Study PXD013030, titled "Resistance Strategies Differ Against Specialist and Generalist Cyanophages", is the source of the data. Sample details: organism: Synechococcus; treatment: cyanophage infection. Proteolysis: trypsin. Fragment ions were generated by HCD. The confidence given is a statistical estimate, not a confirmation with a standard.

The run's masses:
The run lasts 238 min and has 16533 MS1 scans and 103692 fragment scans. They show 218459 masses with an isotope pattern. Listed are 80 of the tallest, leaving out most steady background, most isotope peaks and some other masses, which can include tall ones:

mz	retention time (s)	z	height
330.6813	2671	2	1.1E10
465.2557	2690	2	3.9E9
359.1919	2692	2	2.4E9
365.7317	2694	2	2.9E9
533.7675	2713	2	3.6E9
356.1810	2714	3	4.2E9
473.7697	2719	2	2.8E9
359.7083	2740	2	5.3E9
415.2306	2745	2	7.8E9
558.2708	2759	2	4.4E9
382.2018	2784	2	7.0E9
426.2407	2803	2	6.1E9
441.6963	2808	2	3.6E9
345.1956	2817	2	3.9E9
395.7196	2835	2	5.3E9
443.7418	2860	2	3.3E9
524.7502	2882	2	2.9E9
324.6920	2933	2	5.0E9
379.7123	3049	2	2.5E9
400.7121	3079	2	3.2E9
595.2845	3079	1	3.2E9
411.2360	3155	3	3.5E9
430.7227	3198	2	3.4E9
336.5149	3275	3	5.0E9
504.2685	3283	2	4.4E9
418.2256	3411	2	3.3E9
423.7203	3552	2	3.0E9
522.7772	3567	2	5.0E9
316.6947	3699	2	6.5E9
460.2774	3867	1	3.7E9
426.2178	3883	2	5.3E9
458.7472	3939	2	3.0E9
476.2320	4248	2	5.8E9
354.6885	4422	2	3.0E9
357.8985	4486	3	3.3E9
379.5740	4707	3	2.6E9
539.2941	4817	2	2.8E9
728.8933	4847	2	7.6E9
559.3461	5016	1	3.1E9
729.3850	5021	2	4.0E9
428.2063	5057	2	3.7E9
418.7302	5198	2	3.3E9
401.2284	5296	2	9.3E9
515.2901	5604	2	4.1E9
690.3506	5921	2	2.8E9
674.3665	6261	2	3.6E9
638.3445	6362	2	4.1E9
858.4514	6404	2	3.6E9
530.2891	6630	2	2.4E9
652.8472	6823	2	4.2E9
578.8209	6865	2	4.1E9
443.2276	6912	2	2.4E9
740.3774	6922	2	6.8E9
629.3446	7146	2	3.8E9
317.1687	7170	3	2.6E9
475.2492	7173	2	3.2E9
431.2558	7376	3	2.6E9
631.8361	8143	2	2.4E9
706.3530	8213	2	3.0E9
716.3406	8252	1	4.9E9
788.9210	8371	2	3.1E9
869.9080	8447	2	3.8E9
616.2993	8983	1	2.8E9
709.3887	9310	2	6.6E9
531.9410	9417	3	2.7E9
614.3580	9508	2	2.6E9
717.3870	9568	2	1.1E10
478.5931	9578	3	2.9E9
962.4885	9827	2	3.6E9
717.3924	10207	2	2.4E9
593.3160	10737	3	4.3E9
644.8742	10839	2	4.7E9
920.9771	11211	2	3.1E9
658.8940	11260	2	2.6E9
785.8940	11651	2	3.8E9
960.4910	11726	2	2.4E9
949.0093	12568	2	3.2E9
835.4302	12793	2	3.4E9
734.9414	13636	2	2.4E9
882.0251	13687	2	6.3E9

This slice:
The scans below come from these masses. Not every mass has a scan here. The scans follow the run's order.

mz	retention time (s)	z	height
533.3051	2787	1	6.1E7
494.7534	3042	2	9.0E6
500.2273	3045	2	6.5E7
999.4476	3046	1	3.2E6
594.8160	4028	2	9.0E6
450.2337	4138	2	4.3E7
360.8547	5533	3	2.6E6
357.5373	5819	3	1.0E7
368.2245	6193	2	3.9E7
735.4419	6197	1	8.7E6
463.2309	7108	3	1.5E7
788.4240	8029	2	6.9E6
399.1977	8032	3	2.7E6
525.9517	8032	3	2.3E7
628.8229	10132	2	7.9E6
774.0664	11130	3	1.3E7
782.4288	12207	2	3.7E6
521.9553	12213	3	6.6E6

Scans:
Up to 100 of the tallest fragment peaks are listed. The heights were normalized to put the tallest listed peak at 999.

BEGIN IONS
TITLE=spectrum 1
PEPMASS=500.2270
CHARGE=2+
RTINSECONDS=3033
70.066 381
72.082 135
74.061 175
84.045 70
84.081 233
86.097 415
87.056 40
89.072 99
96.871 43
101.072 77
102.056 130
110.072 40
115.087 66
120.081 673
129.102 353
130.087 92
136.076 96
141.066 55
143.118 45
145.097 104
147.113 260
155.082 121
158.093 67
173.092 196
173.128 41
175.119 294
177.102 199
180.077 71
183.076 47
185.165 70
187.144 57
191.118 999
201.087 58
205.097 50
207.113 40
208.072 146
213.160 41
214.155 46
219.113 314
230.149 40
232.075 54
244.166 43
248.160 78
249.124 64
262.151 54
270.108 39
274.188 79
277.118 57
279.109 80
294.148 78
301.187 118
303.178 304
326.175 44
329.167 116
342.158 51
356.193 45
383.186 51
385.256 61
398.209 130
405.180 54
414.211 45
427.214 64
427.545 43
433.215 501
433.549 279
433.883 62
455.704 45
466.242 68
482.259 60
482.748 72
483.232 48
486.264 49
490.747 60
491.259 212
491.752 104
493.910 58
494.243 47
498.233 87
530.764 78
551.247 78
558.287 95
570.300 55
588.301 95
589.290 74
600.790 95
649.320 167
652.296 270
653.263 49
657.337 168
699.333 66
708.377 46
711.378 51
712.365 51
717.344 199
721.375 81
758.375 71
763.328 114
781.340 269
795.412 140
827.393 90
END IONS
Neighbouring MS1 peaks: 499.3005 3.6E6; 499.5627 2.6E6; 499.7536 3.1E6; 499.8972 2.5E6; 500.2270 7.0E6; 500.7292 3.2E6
Annotated peaks: 74.061 -> imm. T | 84.045 -> imm. E-18 | 84.081 -> imm. K-17 | 101.072 -> imm. Q | 102.056 -> imm. E | 120.081 -> imm. F | 129.102 -> y1-18 | 130.087 -> y1-17 | 147.113 -> y1 | 191.118 -> a2 | 219.113 -> b2 | 230.149 -> y2-64 | 277.118 -> y2-17 | 294.148 -> y2 | 405.180 -> y3-17 | 455.704 -> y7-18^2 | 551.247 -> y4 | 588.301 -> y5-64 | 652.296 -> y5 | 717.344 -> y6-64 | 763.328 -> y6-18 | 781.340 -> y6
First choice: AFETEQM(ox)K
Confidence in the match: 0.99

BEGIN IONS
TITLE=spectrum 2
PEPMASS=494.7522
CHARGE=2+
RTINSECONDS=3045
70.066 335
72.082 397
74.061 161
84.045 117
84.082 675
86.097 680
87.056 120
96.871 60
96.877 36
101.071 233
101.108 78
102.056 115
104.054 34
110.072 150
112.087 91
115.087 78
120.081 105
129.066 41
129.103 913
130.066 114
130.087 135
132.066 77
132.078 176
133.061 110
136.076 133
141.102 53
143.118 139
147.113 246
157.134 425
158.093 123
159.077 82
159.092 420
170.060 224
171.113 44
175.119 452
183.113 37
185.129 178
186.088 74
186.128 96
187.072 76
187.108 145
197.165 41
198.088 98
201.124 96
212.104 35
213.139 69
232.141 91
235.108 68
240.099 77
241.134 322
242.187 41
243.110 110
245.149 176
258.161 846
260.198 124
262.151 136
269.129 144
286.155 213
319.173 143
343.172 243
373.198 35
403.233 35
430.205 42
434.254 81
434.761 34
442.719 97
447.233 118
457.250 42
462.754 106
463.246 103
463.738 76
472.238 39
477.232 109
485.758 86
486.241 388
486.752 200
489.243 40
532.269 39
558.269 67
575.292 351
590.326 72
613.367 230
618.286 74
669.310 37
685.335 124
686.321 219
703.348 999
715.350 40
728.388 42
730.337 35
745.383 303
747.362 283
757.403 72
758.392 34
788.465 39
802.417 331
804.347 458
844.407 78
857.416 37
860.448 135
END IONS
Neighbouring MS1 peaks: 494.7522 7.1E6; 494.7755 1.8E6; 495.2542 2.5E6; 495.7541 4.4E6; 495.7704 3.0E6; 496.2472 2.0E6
Annotated peaks: 72.082 -> imm. V | 84.045 -> imm. Q-17 | 101.071 -> imm. Q | 112.087 -> imm. R-17 | 158.093 -> y1-17 | 159.092 -> imm. W | 175.119 -> y1 | 232.141 -> y2 | 258.161 -> a2 | 286.155 -> b2 | 319.173 -> y3 | 343.172 -> y6-18^2 | 430.205 -> y4-17 | 447.233 -> y4 | 486.241 -> parent-17^2 | 558.269 -> y5-17 | 575.292 -> y5 | 685.335 -> y6-18 | 686.321 -> y6-17 | 703.348 -> y6 | 802.417 -> y7
First choice: WVQQQSGR
Confidence in the match: 0.99

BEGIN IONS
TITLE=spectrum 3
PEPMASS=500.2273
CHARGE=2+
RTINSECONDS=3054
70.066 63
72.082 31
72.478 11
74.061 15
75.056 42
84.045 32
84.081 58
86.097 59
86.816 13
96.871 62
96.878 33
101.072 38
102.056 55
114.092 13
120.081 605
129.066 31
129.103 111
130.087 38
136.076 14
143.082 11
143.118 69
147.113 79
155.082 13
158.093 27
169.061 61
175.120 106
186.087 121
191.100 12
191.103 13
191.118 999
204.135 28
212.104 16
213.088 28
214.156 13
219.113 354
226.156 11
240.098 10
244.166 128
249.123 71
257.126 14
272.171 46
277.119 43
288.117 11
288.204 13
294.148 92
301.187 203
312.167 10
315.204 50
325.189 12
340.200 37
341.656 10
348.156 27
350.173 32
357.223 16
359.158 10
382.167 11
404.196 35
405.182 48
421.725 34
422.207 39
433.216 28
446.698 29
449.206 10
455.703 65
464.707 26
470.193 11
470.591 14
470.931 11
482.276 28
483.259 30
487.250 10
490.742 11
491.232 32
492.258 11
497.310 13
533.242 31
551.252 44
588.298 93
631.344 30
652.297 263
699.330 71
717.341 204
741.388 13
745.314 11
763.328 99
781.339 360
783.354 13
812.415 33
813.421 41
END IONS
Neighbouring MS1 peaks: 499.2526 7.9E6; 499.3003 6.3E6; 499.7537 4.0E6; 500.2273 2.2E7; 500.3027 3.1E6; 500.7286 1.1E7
Same precursor as scan 1 and at about the same time. The peaks in common include that scan's b2, y1, y2, y4, y5 and y6.
Annotated peaks: 74.061 -> imm. T | 84.045 -> imm. E-18 | 84.081 -> imm. K-17 | 101.072 -> imm. Q | 102.056 -> imm. E | 120.081 -> imm. F | 129.103 -> y1-18 | 130.087 -> y1-17 | 147.113 -> y1 | 191.118 -> a2 | 219.113 -> b2 | 277.119 -> y2-17 | 294.148 -> y2 | 348.156 -> b3 | 359.158 -> int. TEQ | 382.167 -> y6-18^2 | 404.196 -> y3-18 | 405.182 -> y3-17 | 422.207 -> y3 | 449.206 -> b4 | 455.703 -> y7-18^2 | 464.707 -> y7^2 | 487.250 -> y4-64 | 533.242 -> y4-18 | 551.252 -> y4 | 588.298 -> y5-64 | 652.297 -> y5 | 717.341 -> y6-64 | 763.328 -> y6-18 | 781.339 -> y6
First choice: AFETEQM(ox)K
Confidence in the match: 0.99

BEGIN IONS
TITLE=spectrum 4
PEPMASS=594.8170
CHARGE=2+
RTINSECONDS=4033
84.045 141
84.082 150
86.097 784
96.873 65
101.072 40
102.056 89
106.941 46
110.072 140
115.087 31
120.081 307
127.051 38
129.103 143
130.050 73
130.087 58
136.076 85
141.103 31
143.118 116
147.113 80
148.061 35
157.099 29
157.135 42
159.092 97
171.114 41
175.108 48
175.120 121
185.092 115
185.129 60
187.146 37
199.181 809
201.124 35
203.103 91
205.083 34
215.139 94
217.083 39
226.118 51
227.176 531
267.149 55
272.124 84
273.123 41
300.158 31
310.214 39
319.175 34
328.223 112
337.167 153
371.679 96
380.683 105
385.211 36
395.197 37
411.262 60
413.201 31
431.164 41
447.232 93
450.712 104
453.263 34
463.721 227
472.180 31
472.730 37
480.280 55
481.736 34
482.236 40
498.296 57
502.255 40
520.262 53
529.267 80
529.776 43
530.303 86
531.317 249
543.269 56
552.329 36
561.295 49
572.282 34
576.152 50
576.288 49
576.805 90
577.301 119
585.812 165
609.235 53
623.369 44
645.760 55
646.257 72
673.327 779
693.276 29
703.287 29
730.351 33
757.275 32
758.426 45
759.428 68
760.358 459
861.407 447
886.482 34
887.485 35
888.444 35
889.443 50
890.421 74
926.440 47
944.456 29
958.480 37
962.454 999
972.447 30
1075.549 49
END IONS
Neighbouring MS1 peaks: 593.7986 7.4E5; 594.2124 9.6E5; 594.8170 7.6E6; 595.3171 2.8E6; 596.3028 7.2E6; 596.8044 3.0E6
Annotated peaks: 84.045 -> imm. E-18 | 86.097 -> imm. L/I | 101.072 -> imm. Q | 102.056 -> imm. E | 157.099 -> int. SP-28 | 175.108 -> int. TT-28 | 175.120 -> y1 | 185.092 -> int. SP | 187.146 -> int. LT-28 | 199.181 -> a2 | 203.103 -> int. TT | 215.139 -> int. LT | 227.176 -> b2 | 310.214 -> b3-18 | 319.175 -> y3 | 328.223 -> b3 | 337.167 -> y6^2 | 371.679 -> y7-18^2 | 380.683 -> y7^2 | 411.262 -> b4-18 | 447.232 -> y4 | 472.730 -> y9-18^2 | 481.736 -> y9^2 | 482.236 -> y9^2 M+1 | 498.296 -> b5-18 | 529.267 -> y10-18^2 | 585.812 -> parent-18^2 | 673.327 -> y6 | 760.358 -> y7 | 861.407 -> y8 | 962.454 -> y9 | 1075.549 -> y10
First choice: LLTTSPEQGSR
Confidence in the match: 0.99

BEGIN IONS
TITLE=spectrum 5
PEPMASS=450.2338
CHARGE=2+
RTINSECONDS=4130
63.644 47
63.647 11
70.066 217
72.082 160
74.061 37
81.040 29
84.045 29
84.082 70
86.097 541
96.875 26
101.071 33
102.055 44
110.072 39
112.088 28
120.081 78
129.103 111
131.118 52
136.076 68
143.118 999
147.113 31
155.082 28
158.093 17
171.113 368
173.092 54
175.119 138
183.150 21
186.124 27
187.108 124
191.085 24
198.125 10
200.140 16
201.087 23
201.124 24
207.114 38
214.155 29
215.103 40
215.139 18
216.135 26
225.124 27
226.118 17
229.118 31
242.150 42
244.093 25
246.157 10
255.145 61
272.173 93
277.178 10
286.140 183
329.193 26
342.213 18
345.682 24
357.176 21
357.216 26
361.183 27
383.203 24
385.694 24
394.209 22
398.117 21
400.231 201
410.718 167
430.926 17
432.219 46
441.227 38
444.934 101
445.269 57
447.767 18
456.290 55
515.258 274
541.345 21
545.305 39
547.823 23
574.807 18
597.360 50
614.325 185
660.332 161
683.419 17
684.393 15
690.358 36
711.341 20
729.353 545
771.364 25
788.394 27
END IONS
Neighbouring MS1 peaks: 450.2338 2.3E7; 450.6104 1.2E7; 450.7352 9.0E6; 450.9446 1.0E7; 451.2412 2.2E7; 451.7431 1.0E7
Annotated peaks: 70.066 -> imm. P | 72.082 -> imm. V | 84.045 -> imm. Q-17 | 86.097 -> imm. L/I | 101.071 -> imm. Q | 112.088 -> imm. R-17 | 143.118 -> a2 | 158.093 -> y1-17 | 171.113 -> b2 | 175.119 -> y1 | 187.108 -> int. DV-28 | 198.125 -> int. QP-28 | 201.124 -> int. LD-28 | 215.103 -> int. DV | 226.118 -> int. QP | 229.118 -> int. LD | 244.093 -> int. DQ | 255.145 -> y2-17 | 272.173 -> y2 | 286.140 -> b3 | 383.203 -> y3-17 | 400.231 -> y3 | 441.227 -> parent-18^2 | 515.258 -> y4 | 614.325 -> y5 | 711.341 -> y6-18 | 729.353 -> y6
First choice: GLDVDQPR
Confidence in the match: 0.99

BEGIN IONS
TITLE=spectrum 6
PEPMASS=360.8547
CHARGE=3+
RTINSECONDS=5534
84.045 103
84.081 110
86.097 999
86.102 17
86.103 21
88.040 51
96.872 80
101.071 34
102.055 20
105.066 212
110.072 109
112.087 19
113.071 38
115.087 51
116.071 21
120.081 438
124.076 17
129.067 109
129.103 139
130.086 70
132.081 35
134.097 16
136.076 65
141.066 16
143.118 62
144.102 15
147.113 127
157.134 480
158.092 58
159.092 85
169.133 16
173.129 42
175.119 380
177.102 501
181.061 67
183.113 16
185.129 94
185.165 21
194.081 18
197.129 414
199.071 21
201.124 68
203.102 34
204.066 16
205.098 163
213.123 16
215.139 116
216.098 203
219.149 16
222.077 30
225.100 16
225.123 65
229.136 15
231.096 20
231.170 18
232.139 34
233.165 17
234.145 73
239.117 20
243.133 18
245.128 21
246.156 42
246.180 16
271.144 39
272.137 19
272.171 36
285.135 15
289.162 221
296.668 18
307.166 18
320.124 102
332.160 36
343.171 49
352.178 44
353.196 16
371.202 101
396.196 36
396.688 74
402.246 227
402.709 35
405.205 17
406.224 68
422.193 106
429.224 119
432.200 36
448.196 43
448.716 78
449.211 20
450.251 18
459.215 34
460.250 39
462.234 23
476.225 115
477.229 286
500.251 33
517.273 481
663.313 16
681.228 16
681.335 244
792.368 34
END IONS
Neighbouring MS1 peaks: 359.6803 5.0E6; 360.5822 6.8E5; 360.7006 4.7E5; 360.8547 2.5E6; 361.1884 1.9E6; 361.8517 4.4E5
Annotated peaks: 84.045 -> imm. Q-17 | 84.081 -> imm. K-17 | 86.097 -> imm. L/I | 101.071 -> imm. Q | 110.072 -> imm. H | 120.081 -> imm. F | 129.103 -> y1-18 | 130.086 -> y1-17 | 136.076 -> imm. Y | 147.113 -> y1 | 157.134 -> a2 | 177.102 -> y3-18^2 | 185.129 -> b2 | 234.145 -> y2 | 332.160 -> y5-18^2 | 353.196 -> y3-18 | 371.202 -> y3 | 396.196 -> y6-18^2 | 396.688 -> y6-17^2 | 405.205 -> y6^2 | 448.196 -> int. YFH | 448.716 -> y7^2 | 459.215 -> b8-17^2 | 681.335 -> y5 | 792.368 -> y6-17
First choice: ALSQYFHSK
Confidence in the match: 0.98

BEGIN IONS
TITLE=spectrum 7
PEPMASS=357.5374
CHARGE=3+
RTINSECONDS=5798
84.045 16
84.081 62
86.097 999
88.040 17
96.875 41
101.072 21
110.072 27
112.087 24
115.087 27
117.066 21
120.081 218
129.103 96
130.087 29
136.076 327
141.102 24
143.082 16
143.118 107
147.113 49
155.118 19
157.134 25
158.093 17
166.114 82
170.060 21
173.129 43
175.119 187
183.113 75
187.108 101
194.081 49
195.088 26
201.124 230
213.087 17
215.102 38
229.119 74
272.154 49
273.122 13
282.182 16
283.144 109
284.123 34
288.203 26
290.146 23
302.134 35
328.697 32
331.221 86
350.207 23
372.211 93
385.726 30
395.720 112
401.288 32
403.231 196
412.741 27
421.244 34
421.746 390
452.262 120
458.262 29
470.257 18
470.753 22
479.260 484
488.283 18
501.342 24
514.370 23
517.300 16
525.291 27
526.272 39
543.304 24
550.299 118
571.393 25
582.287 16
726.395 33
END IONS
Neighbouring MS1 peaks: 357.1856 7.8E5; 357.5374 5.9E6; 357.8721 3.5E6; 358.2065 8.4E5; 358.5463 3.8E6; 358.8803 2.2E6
Annotated peaks: 86.097 -> imm. L/I | 88.040 -> imm. D | 112.087 -> imm. R-17 | 158.093 -> y1-17 | 166.114 -> y2^2 | 175.119 -> y1 | 187.108 -> int. VS | 201.124 -> a2 | 213.087 -> int. PD | 215.102 -> int. DV | 229.119 -> b2 | 272.154 -> y4^2 | 284.123 -> int. DVS-18 | 302.134 -> int. DVS | 328.697 -> y5^2 | 331.221 -> y2 | 372.211 -> y6^2 | 412.741 -> y7-18^2 | 421.746 -> y7^2 | 470.257 -> y8-18^2 | 479.260 -> y8^2 | 525.291 -> y4-18 | 526.272 -> y4-17 | 543.304 -> y4 | 726.395 -> y6-17
First choice: IDVSLPDRR
Confidence in the match: 0.99

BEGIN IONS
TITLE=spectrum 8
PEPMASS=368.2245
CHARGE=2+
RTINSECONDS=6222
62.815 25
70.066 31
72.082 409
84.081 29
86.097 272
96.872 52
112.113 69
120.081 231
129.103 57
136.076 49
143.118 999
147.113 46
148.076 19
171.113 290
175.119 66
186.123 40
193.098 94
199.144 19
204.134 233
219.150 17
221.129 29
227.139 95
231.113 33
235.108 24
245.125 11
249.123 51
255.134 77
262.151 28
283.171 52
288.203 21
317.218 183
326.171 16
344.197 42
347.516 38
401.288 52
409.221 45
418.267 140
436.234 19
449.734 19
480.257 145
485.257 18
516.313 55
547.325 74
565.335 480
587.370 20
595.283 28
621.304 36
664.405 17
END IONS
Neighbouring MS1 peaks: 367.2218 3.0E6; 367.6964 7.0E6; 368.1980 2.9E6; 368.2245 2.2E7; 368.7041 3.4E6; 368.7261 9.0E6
Annotated peaks: 72.082 -> imm. V | 84.081 -> imm. K-17 | 86.097 -> imm. L/I | 120.081 -> imm. F | 129.103 -> y1-18 | 143.118 -> a2 | 147.113 -> y1 | 171.113 -> b2 | 186.123 -> y2-18 | 204.134 -> y2 | 221.129 -> int. FT-28 | 231.113 -> int. FT-18 | 249.123 -> int. FT | 283.171 -> y5^2 | 317.218 -> y3 | 418.267 -> y4 | 547.325 -> y5-18 | 565.335 -> y5 | 664.405 -> y6
First choice: AVFTIGK
Confidence in the match: 0.99

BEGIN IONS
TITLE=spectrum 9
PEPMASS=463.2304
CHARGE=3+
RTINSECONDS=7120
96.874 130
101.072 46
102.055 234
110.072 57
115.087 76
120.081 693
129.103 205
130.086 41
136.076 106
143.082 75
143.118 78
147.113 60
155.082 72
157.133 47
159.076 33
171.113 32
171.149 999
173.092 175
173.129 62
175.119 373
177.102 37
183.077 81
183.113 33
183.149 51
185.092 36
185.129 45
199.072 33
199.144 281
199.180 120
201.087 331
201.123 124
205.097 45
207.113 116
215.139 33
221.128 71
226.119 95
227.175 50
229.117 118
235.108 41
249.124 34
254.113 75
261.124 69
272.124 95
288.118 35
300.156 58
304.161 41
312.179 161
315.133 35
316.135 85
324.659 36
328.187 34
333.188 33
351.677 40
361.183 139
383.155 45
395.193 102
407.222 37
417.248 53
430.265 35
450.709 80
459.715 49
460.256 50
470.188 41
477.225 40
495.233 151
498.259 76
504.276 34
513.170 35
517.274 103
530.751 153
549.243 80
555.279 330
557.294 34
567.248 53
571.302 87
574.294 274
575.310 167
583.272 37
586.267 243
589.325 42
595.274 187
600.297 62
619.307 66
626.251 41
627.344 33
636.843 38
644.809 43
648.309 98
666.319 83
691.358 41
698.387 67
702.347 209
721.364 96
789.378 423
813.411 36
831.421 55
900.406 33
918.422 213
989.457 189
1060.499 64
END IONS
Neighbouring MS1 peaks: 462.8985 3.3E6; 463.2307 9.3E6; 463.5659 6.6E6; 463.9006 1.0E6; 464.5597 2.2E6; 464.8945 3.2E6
Annotated peaks: 102.055 -> imm. E | 110.072 -> imm. H | 115.087 -> int. AA-28 | 120.081 -> imm. F | 143.082 -> int. AA | 171.149 -> a2 | 173.092 -> int. EA-28 | 175.119 -> y1 | 177.102 -> int. FG-28 | 183.077 -> int. EA-18 | 199.144 -> b2 | 201.087 -> int. EA | 201.123 -> int. VE-28 | 205.097 -> int. FG | 207.113 -> int. SF-28 | 229.117 -> int. VE | 235.108 -> int. SF | 254.113 -> int. EAA-18 | 272.124 -> int. EAA | 288.118 -> int. AES | 300.156 -> int. VEA | 312.179 -> y2 | 328.187 -> b3 | 351.677 -> y5^2 | 395.193 -> y6^2 | 450.709 -> y7-18^2 | 459.715 -> y7^2 | 495.233 -> y8^2 | 498.259 -> y3 | 530.751 -> y9^2 | 555.279 -> y4 | 586.267 -> y10-18^2 | 595.274 -> y10^2 | 644.809 -> y11^2 | 702.347 -> y5 | 789.378 -> y6 | 900.406 -> y7-18 | 918.422 -> y7 | 989.457 -> y8 | 1060.499 -> y9
First choice: VVEAAESFGWHR
Confidence in the match: 0.99

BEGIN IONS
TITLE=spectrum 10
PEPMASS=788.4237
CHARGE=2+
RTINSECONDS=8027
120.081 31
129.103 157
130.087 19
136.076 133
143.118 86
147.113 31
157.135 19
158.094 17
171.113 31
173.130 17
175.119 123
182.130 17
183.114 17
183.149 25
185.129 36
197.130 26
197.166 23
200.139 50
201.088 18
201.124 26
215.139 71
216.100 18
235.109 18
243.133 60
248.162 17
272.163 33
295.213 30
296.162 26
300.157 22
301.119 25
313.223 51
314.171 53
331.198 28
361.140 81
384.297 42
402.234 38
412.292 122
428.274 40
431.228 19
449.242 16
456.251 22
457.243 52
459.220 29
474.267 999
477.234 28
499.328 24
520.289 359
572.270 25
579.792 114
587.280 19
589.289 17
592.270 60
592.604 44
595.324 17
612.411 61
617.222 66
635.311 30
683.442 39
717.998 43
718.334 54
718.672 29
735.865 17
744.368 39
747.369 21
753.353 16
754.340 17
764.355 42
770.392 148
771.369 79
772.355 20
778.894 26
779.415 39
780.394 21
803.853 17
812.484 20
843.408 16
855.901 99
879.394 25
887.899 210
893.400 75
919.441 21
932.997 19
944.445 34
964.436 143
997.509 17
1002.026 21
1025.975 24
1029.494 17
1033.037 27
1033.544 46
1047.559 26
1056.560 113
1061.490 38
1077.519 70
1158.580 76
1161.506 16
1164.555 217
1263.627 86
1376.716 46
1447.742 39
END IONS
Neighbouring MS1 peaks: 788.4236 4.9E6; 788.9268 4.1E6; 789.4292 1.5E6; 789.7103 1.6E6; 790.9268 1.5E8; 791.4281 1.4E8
Annotated peaks: 120.081 -> imm. F | 158.094 -> y1-17 | 175.119 -> y1 | 182.130 -> b2-18 | 183.114 -> b2-17 | 200.139 -> b2 | 272.163 -> int. SLA | 295.213 -> b3-18 | 296.162 -> int. LAE-18 | 313.223 -> b3 | 314.171 -> int. LAE | 384.297 -> a4 | 412.292 -> b4 | 499.328 -> b5 | 520.289 -> y4 | 612.411 -> b6 | 635.311 -> y5 | 683.442 -> b7 | 764.355 -> y6 | 779.415 -> parent-18^2 | 812.484 -> b8 | 893.400 -> y7 | 964.436 -> y8 | 1056.560 -> b10 | 1077.519 -> y9 | 1164.555 -> y10 | 1263.627 -> y11 | 1376.716 -> y12 | 1447.742 -> y13
First choice: KALVSLAEEDPTFR
Confidence in the match: 0.99

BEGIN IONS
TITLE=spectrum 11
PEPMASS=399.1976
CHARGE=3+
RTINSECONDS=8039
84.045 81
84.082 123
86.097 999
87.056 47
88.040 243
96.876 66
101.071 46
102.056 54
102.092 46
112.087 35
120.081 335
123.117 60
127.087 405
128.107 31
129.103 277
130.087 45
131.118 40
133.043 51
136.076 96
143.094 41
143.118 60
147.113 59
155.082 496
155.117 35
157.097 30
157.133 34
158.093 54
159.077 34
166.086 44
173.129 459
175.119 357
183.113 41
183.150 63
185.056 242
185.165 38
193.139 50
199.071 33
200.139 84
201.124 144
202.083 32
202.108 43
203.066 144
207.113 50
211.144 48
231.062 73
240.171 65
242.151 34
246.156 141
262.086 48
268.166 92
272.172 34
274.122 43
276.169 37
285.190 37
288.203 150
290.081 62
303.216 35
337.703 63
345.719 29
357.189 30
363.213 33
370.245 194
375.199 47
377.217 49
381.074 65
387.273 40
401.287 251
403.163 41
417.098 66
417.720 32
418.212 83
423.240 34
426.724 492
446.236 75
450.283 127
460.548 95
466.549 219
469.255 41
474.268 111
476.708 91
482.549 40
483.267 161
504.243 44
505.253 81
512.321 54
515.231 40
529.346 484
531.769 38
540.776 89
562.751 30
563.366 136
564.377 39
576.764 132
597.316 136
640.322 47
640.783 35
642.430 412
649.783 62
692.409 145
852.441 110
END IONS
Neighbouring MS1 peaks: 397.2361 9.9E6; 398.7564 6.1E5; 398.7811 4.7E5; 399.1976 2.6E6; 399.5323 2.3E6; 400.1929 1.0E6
Annotated peaks: 84.045 -> imm. E-18 | 84.082 -> imm. K-17 | 86.097 -> imm. L/I | 88.040 -> a1 | 102.056 -> imm. E | 112.087 -> imm. R-17 | 120.081 -> imm. F | 133.043 -> imm. C(cam) | 158.093 -> y1-17 | 175.119 -> y1 | 203.066 -> a2 | 231.062 -> b2 | 303.216 -> y2 | 337.703 -> y5-18^2 | 403.163 -> int. IC(cam)E | 417.720 -> y6-18^2 | 418.212 -> y6-17^2 | 426.724 -> y6^2 | 450.283 -> y3 | 483.267 -> y7^2 | 531.769 -> y8-18^2 | 540.776 -> y8^2 | 563.366 -> y4 | 692.409 -> y5 | 852.441 -> y6
First choice: DDIC(cam)EIFKR
Confidence in the match: 0.99

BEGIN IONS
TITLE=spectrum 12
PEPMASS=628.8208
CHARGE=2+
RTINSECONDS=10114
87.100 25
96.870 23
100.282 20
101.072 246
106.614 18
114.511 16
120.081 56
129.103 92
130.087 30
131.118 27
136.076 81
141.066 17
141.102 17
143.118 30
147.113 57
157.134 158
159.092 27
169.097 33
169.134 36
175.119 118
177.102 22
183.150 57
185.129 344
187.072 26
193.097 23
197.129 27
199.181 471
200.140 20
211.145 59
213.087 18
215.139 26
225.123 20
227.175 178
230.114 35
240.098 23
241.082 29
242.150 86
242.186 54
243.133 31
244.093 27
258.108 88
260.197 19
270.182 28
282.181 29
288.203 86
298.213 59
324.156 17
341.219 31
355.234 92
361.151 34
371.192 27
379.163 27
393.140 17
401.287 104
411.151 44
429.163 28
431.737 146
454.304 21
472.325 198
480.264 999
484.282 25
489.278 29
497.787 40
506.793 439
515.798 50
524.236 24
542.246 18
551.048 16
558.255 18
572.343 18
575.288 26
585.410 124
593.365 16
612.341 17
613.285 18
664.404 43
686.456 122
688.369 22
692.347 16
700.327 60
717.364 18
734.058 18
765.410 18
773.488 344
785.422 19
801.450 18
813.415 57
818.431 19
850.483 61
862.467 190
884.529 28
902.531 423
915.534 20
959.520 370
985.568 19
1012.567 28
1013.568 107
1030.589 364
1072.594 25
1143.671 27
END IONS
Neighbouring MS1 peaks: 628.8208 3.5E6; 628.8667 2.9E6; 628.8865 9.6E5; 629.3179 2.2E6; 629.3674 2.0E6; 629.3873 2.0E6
Annotated peaks: 129.103 -> y1-18 | 130.087 -> y1-17 | 136.076 -> imm. Y | 147.113 -> y1 | 159.092 -> imm. W | 187.072 -> b2 | 244.093 -> b3 | 593.365 -> y5 | 664.404 -> y6 | 850.483 -> y7
First choice: ADGYWAAYIVK
Confidence in the match: 0.85
Looks chimeric with: LLQESTLALLR (2+, m/z 628.88): 175.119 -> y1 | 227.175 -> b2 | 288.203 -> y2 | 355.234 -> b3 | 401.287 -> y3 | 472.325 -> y4 | 585.410 -> y5 | 686.456 -> y6 | 773.488 -> y7 | 902.531 -> y8 | 1030.589 -> y9 | 1143.671 -> y10

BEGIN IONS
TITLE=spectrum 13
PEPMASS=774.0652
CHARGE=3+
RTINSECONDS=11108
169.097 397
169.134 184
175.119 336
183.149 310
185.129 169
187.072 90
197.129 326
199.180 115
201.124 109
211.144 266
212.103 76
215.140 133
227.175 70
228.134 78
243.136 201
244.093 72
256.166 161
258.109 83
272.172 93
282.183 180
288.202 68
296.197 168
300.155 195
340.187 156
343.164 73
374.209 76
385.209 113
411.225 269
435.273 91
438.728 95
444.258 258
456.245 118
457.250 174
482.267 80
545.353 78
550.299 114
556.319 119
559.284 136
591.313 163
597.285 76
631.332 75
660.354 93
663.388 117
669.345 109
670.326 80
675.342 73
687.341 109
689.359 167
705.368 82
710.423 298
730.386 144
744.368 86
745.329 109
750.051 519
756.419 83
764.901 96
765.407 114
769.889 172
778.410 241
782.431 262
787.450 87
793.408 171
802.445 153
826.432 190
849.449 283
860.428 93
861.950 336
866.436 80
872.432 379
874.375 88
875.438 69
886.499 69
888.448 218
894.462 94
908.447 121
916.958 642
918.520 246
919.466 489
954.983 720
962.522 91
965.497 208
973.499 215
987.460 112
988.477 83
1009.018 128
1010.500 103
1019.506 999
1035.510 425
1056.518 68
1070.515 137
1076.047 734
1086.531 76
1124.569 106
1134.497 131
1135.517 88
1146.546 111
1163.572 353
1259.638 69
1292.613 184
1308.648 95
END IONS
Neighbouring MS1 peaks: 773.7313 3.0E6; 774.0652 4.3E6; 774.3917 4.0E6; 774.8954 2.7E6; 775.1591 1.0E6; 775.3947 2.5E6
Annotated peaks: 169.097 -> b2 | 175.119 -> y1 | 258.109 -> int. ADA | 282.183 -> b3 | 300.155 -> int. DAI | 340.187 -> int. PLE | 411.225 -> b4 | 482.267 -> b5 | 591.313 -> y9^2 | 597.285 -> b6 | 669.345 -> y5 | 705.368 -> y11^2 | 750.051 -> y19^3 | 765.407 -> y6-17 | 769.889 -> y12^2 | 782.431 -> y6 | 826.432 -> y13^2 | 861.950 -> y14^2 | 919.466 -> y15^2 | 954.983 -> y16^2 | 1010.500 -> y17-18^2 | 1019.506 -> y17^2 | 1076.047 -> y18^2 | 1124.569 -> y19^2
First choice: APLEADAIELDRQDLPNPWR picked at isotope +1
Confidence in the match: 0.99

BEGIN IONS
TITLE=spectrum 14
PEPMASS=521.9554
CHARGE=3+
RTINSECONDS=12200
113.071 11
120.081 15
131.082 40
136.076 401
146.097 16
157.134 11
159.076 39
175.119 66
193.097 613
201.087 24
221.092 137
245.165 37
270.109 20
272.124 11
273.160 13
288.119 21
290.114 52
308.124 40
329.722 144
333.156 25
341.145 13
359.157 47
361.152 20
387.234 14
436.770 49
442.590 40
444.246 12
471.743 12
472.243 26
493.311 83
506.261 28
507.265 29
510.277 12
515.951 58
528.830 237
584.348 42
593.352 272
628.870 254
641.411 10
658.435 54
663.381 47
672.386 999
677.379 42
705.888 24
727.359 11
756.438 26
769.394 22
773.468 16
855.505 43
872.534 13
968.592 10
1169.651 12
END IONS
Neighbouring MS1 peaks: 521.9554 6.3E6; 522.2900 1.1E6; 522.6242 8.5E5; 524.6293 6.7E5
Annotated peaks: 131.082 -> int. SA-28 | 136.076 -> imm. Y | 159.076 -> int. SA | 175.119 -> y1 | 193.097 -> a2 | 201.087 -> int. AE | 221.092 -> b2 | 270.109 -> int. SAE-18 | 272.124 -> int. AEA | 288.119 -> int. SAE | 290.114 -> b3-18 | 308.124 -> b3 | 329.722 -> y5^2 | 359.157 -> int. SAEA | 361.152 -> b4-18 | 387.234 -> y6^2 | 436.770 -> y7^2 | 493.311 -> y8^2 | 515.951 -> parent-18^3 | 528.830 -> y9^2 | 584.348 -> y10-18^2 | 593.352 -> y10^2 | 628.870 -> y11^2 | 641.411 -> y5-17 | 658.435 -> y5 | 663.381 -> y12-18^2 | 672.386 -> y12^2 | 756.438 -> y6-17 | 773.468 -> y6 | 855.505 -> y7-17 | 872.534 -> y7 | 968.592 -> y8-17
First choice: GYSAEAIVDTILRR
Confidence in the match: 0.99

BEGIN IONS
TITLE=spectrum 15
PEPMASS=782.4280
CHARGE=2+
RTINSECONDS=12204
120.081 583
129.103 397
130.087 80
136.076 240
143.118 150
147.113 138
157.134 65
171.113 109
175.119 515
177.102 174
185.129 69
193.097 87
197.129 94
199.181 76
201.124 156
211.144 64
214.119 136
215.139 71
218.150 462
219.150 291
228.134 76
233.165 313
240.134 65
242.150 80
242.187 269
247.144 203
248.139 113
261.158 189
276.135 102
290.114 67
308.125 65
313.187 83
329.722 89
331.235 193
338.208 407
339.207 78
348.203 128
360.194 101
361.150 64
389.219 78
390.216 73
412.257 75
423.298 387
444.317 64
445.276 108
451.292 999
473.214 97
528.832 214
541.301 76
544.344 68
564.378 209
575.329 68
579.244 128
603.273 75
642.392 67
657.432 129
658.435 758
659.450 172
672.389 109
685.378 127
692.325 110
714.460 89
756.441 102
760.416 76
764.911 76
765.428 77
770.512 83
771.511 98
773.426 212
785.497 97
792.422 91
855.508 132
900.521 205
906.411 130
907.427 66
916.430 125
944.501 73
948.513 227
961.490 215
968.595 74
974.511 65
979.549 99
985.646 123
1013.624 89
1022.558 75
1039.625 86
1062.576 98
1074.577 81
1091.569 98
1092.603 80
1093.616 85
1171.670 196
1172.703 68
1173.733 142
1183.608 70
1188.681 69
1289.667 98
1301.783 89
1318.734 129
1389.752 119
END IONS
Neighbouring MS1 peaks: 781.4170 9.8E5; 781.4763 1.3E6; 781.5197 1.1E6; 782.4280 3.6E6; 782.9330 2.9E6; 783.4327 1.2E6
Same neutral mass as scan 14, in a different charge state and at about the same time. The peaks in common include that scan's b3, y1, y5, y9^2 and y12^2.
Annotated peaks: 136.076 -> imm. Y | 175.119 -> y1 | 193.097 -> a2 | 290.114 -> b3-18 | 308.125 -> b3 | 361.150 -> b4-18 | 528.832 -> y9^2 | 579.244 -> b6 | 658.435 -> y5 | 672.389 -> y12^2 | 692.325 -> b7 | 756.441 -> y6-17 | 773.426 -> parent-18^2 | 855.508 -> y7-17 | 906.411 -> b9 | 968.595 -> y8-17 | 1039.625 -> y9-17 | 1389.752 -> b13
First choice: GYSAEAIVDTILRR
Confidence in the match: 0.99

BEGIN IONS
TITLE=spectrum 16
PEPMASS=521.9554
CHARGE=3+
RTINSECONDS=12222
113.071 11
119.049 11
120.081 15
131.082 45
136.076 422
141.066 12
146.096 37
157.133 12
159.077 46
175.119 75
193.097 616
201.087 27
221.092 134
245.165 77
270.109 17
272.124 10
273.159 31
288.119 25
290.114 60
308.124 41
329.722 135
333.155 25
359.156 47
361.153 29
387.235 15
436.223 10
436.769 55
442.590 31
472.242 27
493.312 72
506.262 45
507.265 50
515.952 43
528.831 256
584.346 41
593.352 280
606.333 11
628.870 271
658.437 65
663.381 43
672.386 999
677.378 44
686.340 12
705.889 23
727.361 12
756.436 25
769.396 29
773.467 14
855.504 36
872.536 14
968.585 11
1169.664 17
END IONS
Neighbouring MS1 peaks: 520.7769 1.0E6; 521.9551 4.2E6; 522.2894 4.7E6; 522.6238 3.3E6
Same precursor as scan 14 and at about the same time. Shared peaks include scan 14's y6^2, y7, y7^2, y8^2, y9^2, y10^2, y11^2 and y12^2.
Annotated peaks: 131.082 -> int. SA-28 | 136.076 -> imm. Y | 141.066 -> int. SA-18 | 159.077 -> int. SA | 175.119 -> y1 | 193.097 -> a2 | 201.087 -> int. AE | 221.092 -> b2 | 270.109 -> int. SAE-18 | 272.124 -> int. AEA | 288.119 -> int. SAE | 290.114 -> b3-18 | 308.124 -> b3 | 329.722 -> y5^2 | 359.156 -> int. SAEA | 361.153 -> b4-18 | 387.235 -> y6^2 | 436.769 -> y7^2 | 493.312 -> y8^2 | 515.952 -> parent-18^3 | 528.831 -> y9^2 | 584.346 -> y10-18^2 | 593.352 -> y10^2 | 628.870 -> y11^2 | 658.437 -> y5 | 663.381 -> y12-18^2 | 672.386 -> y12^2 | 756.436 -> y6-17 | 773.467 -> y6 | 855.504 -> y7-17 | 872.536 -> y7 | 968.585 -> y8-17
First choice: GYSAEAIVDTILRR
Confidence in the match: 0.99

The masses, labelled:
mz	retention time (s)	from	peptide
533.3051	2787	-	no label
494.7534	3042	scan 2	WVQQQSGR
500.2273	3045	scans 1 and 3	AFETEQM(ox)K
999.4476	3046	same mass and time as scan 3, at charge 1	AFETEQM(ox)K
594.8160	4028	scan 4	LLTTSPEQGSR
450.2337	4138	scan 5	GLDVDQPR
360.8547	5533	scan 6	ALSQYFHSK
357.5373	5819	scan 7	IDVSLPDRR
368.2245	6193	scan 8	AVFTIGK
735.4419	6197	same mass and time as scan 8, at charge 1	AVFTIGK
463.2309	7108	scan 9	VVEAAESFGWHR
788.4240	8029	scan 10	KALVSLAEEDPTFR
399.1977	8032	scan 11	DDIC(cam)EIFKR
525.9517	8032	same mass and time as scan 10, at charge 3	KALVSLAEEDPTFR
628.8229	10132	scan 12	ADGYWAAYIVK
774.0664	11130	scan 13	APLEADAIELDRQDLPNPWR picked at isotope +1
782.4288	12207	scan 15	GYSAEAIVDTILRR
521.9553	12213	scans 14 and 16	GYSAEAIVDTILRR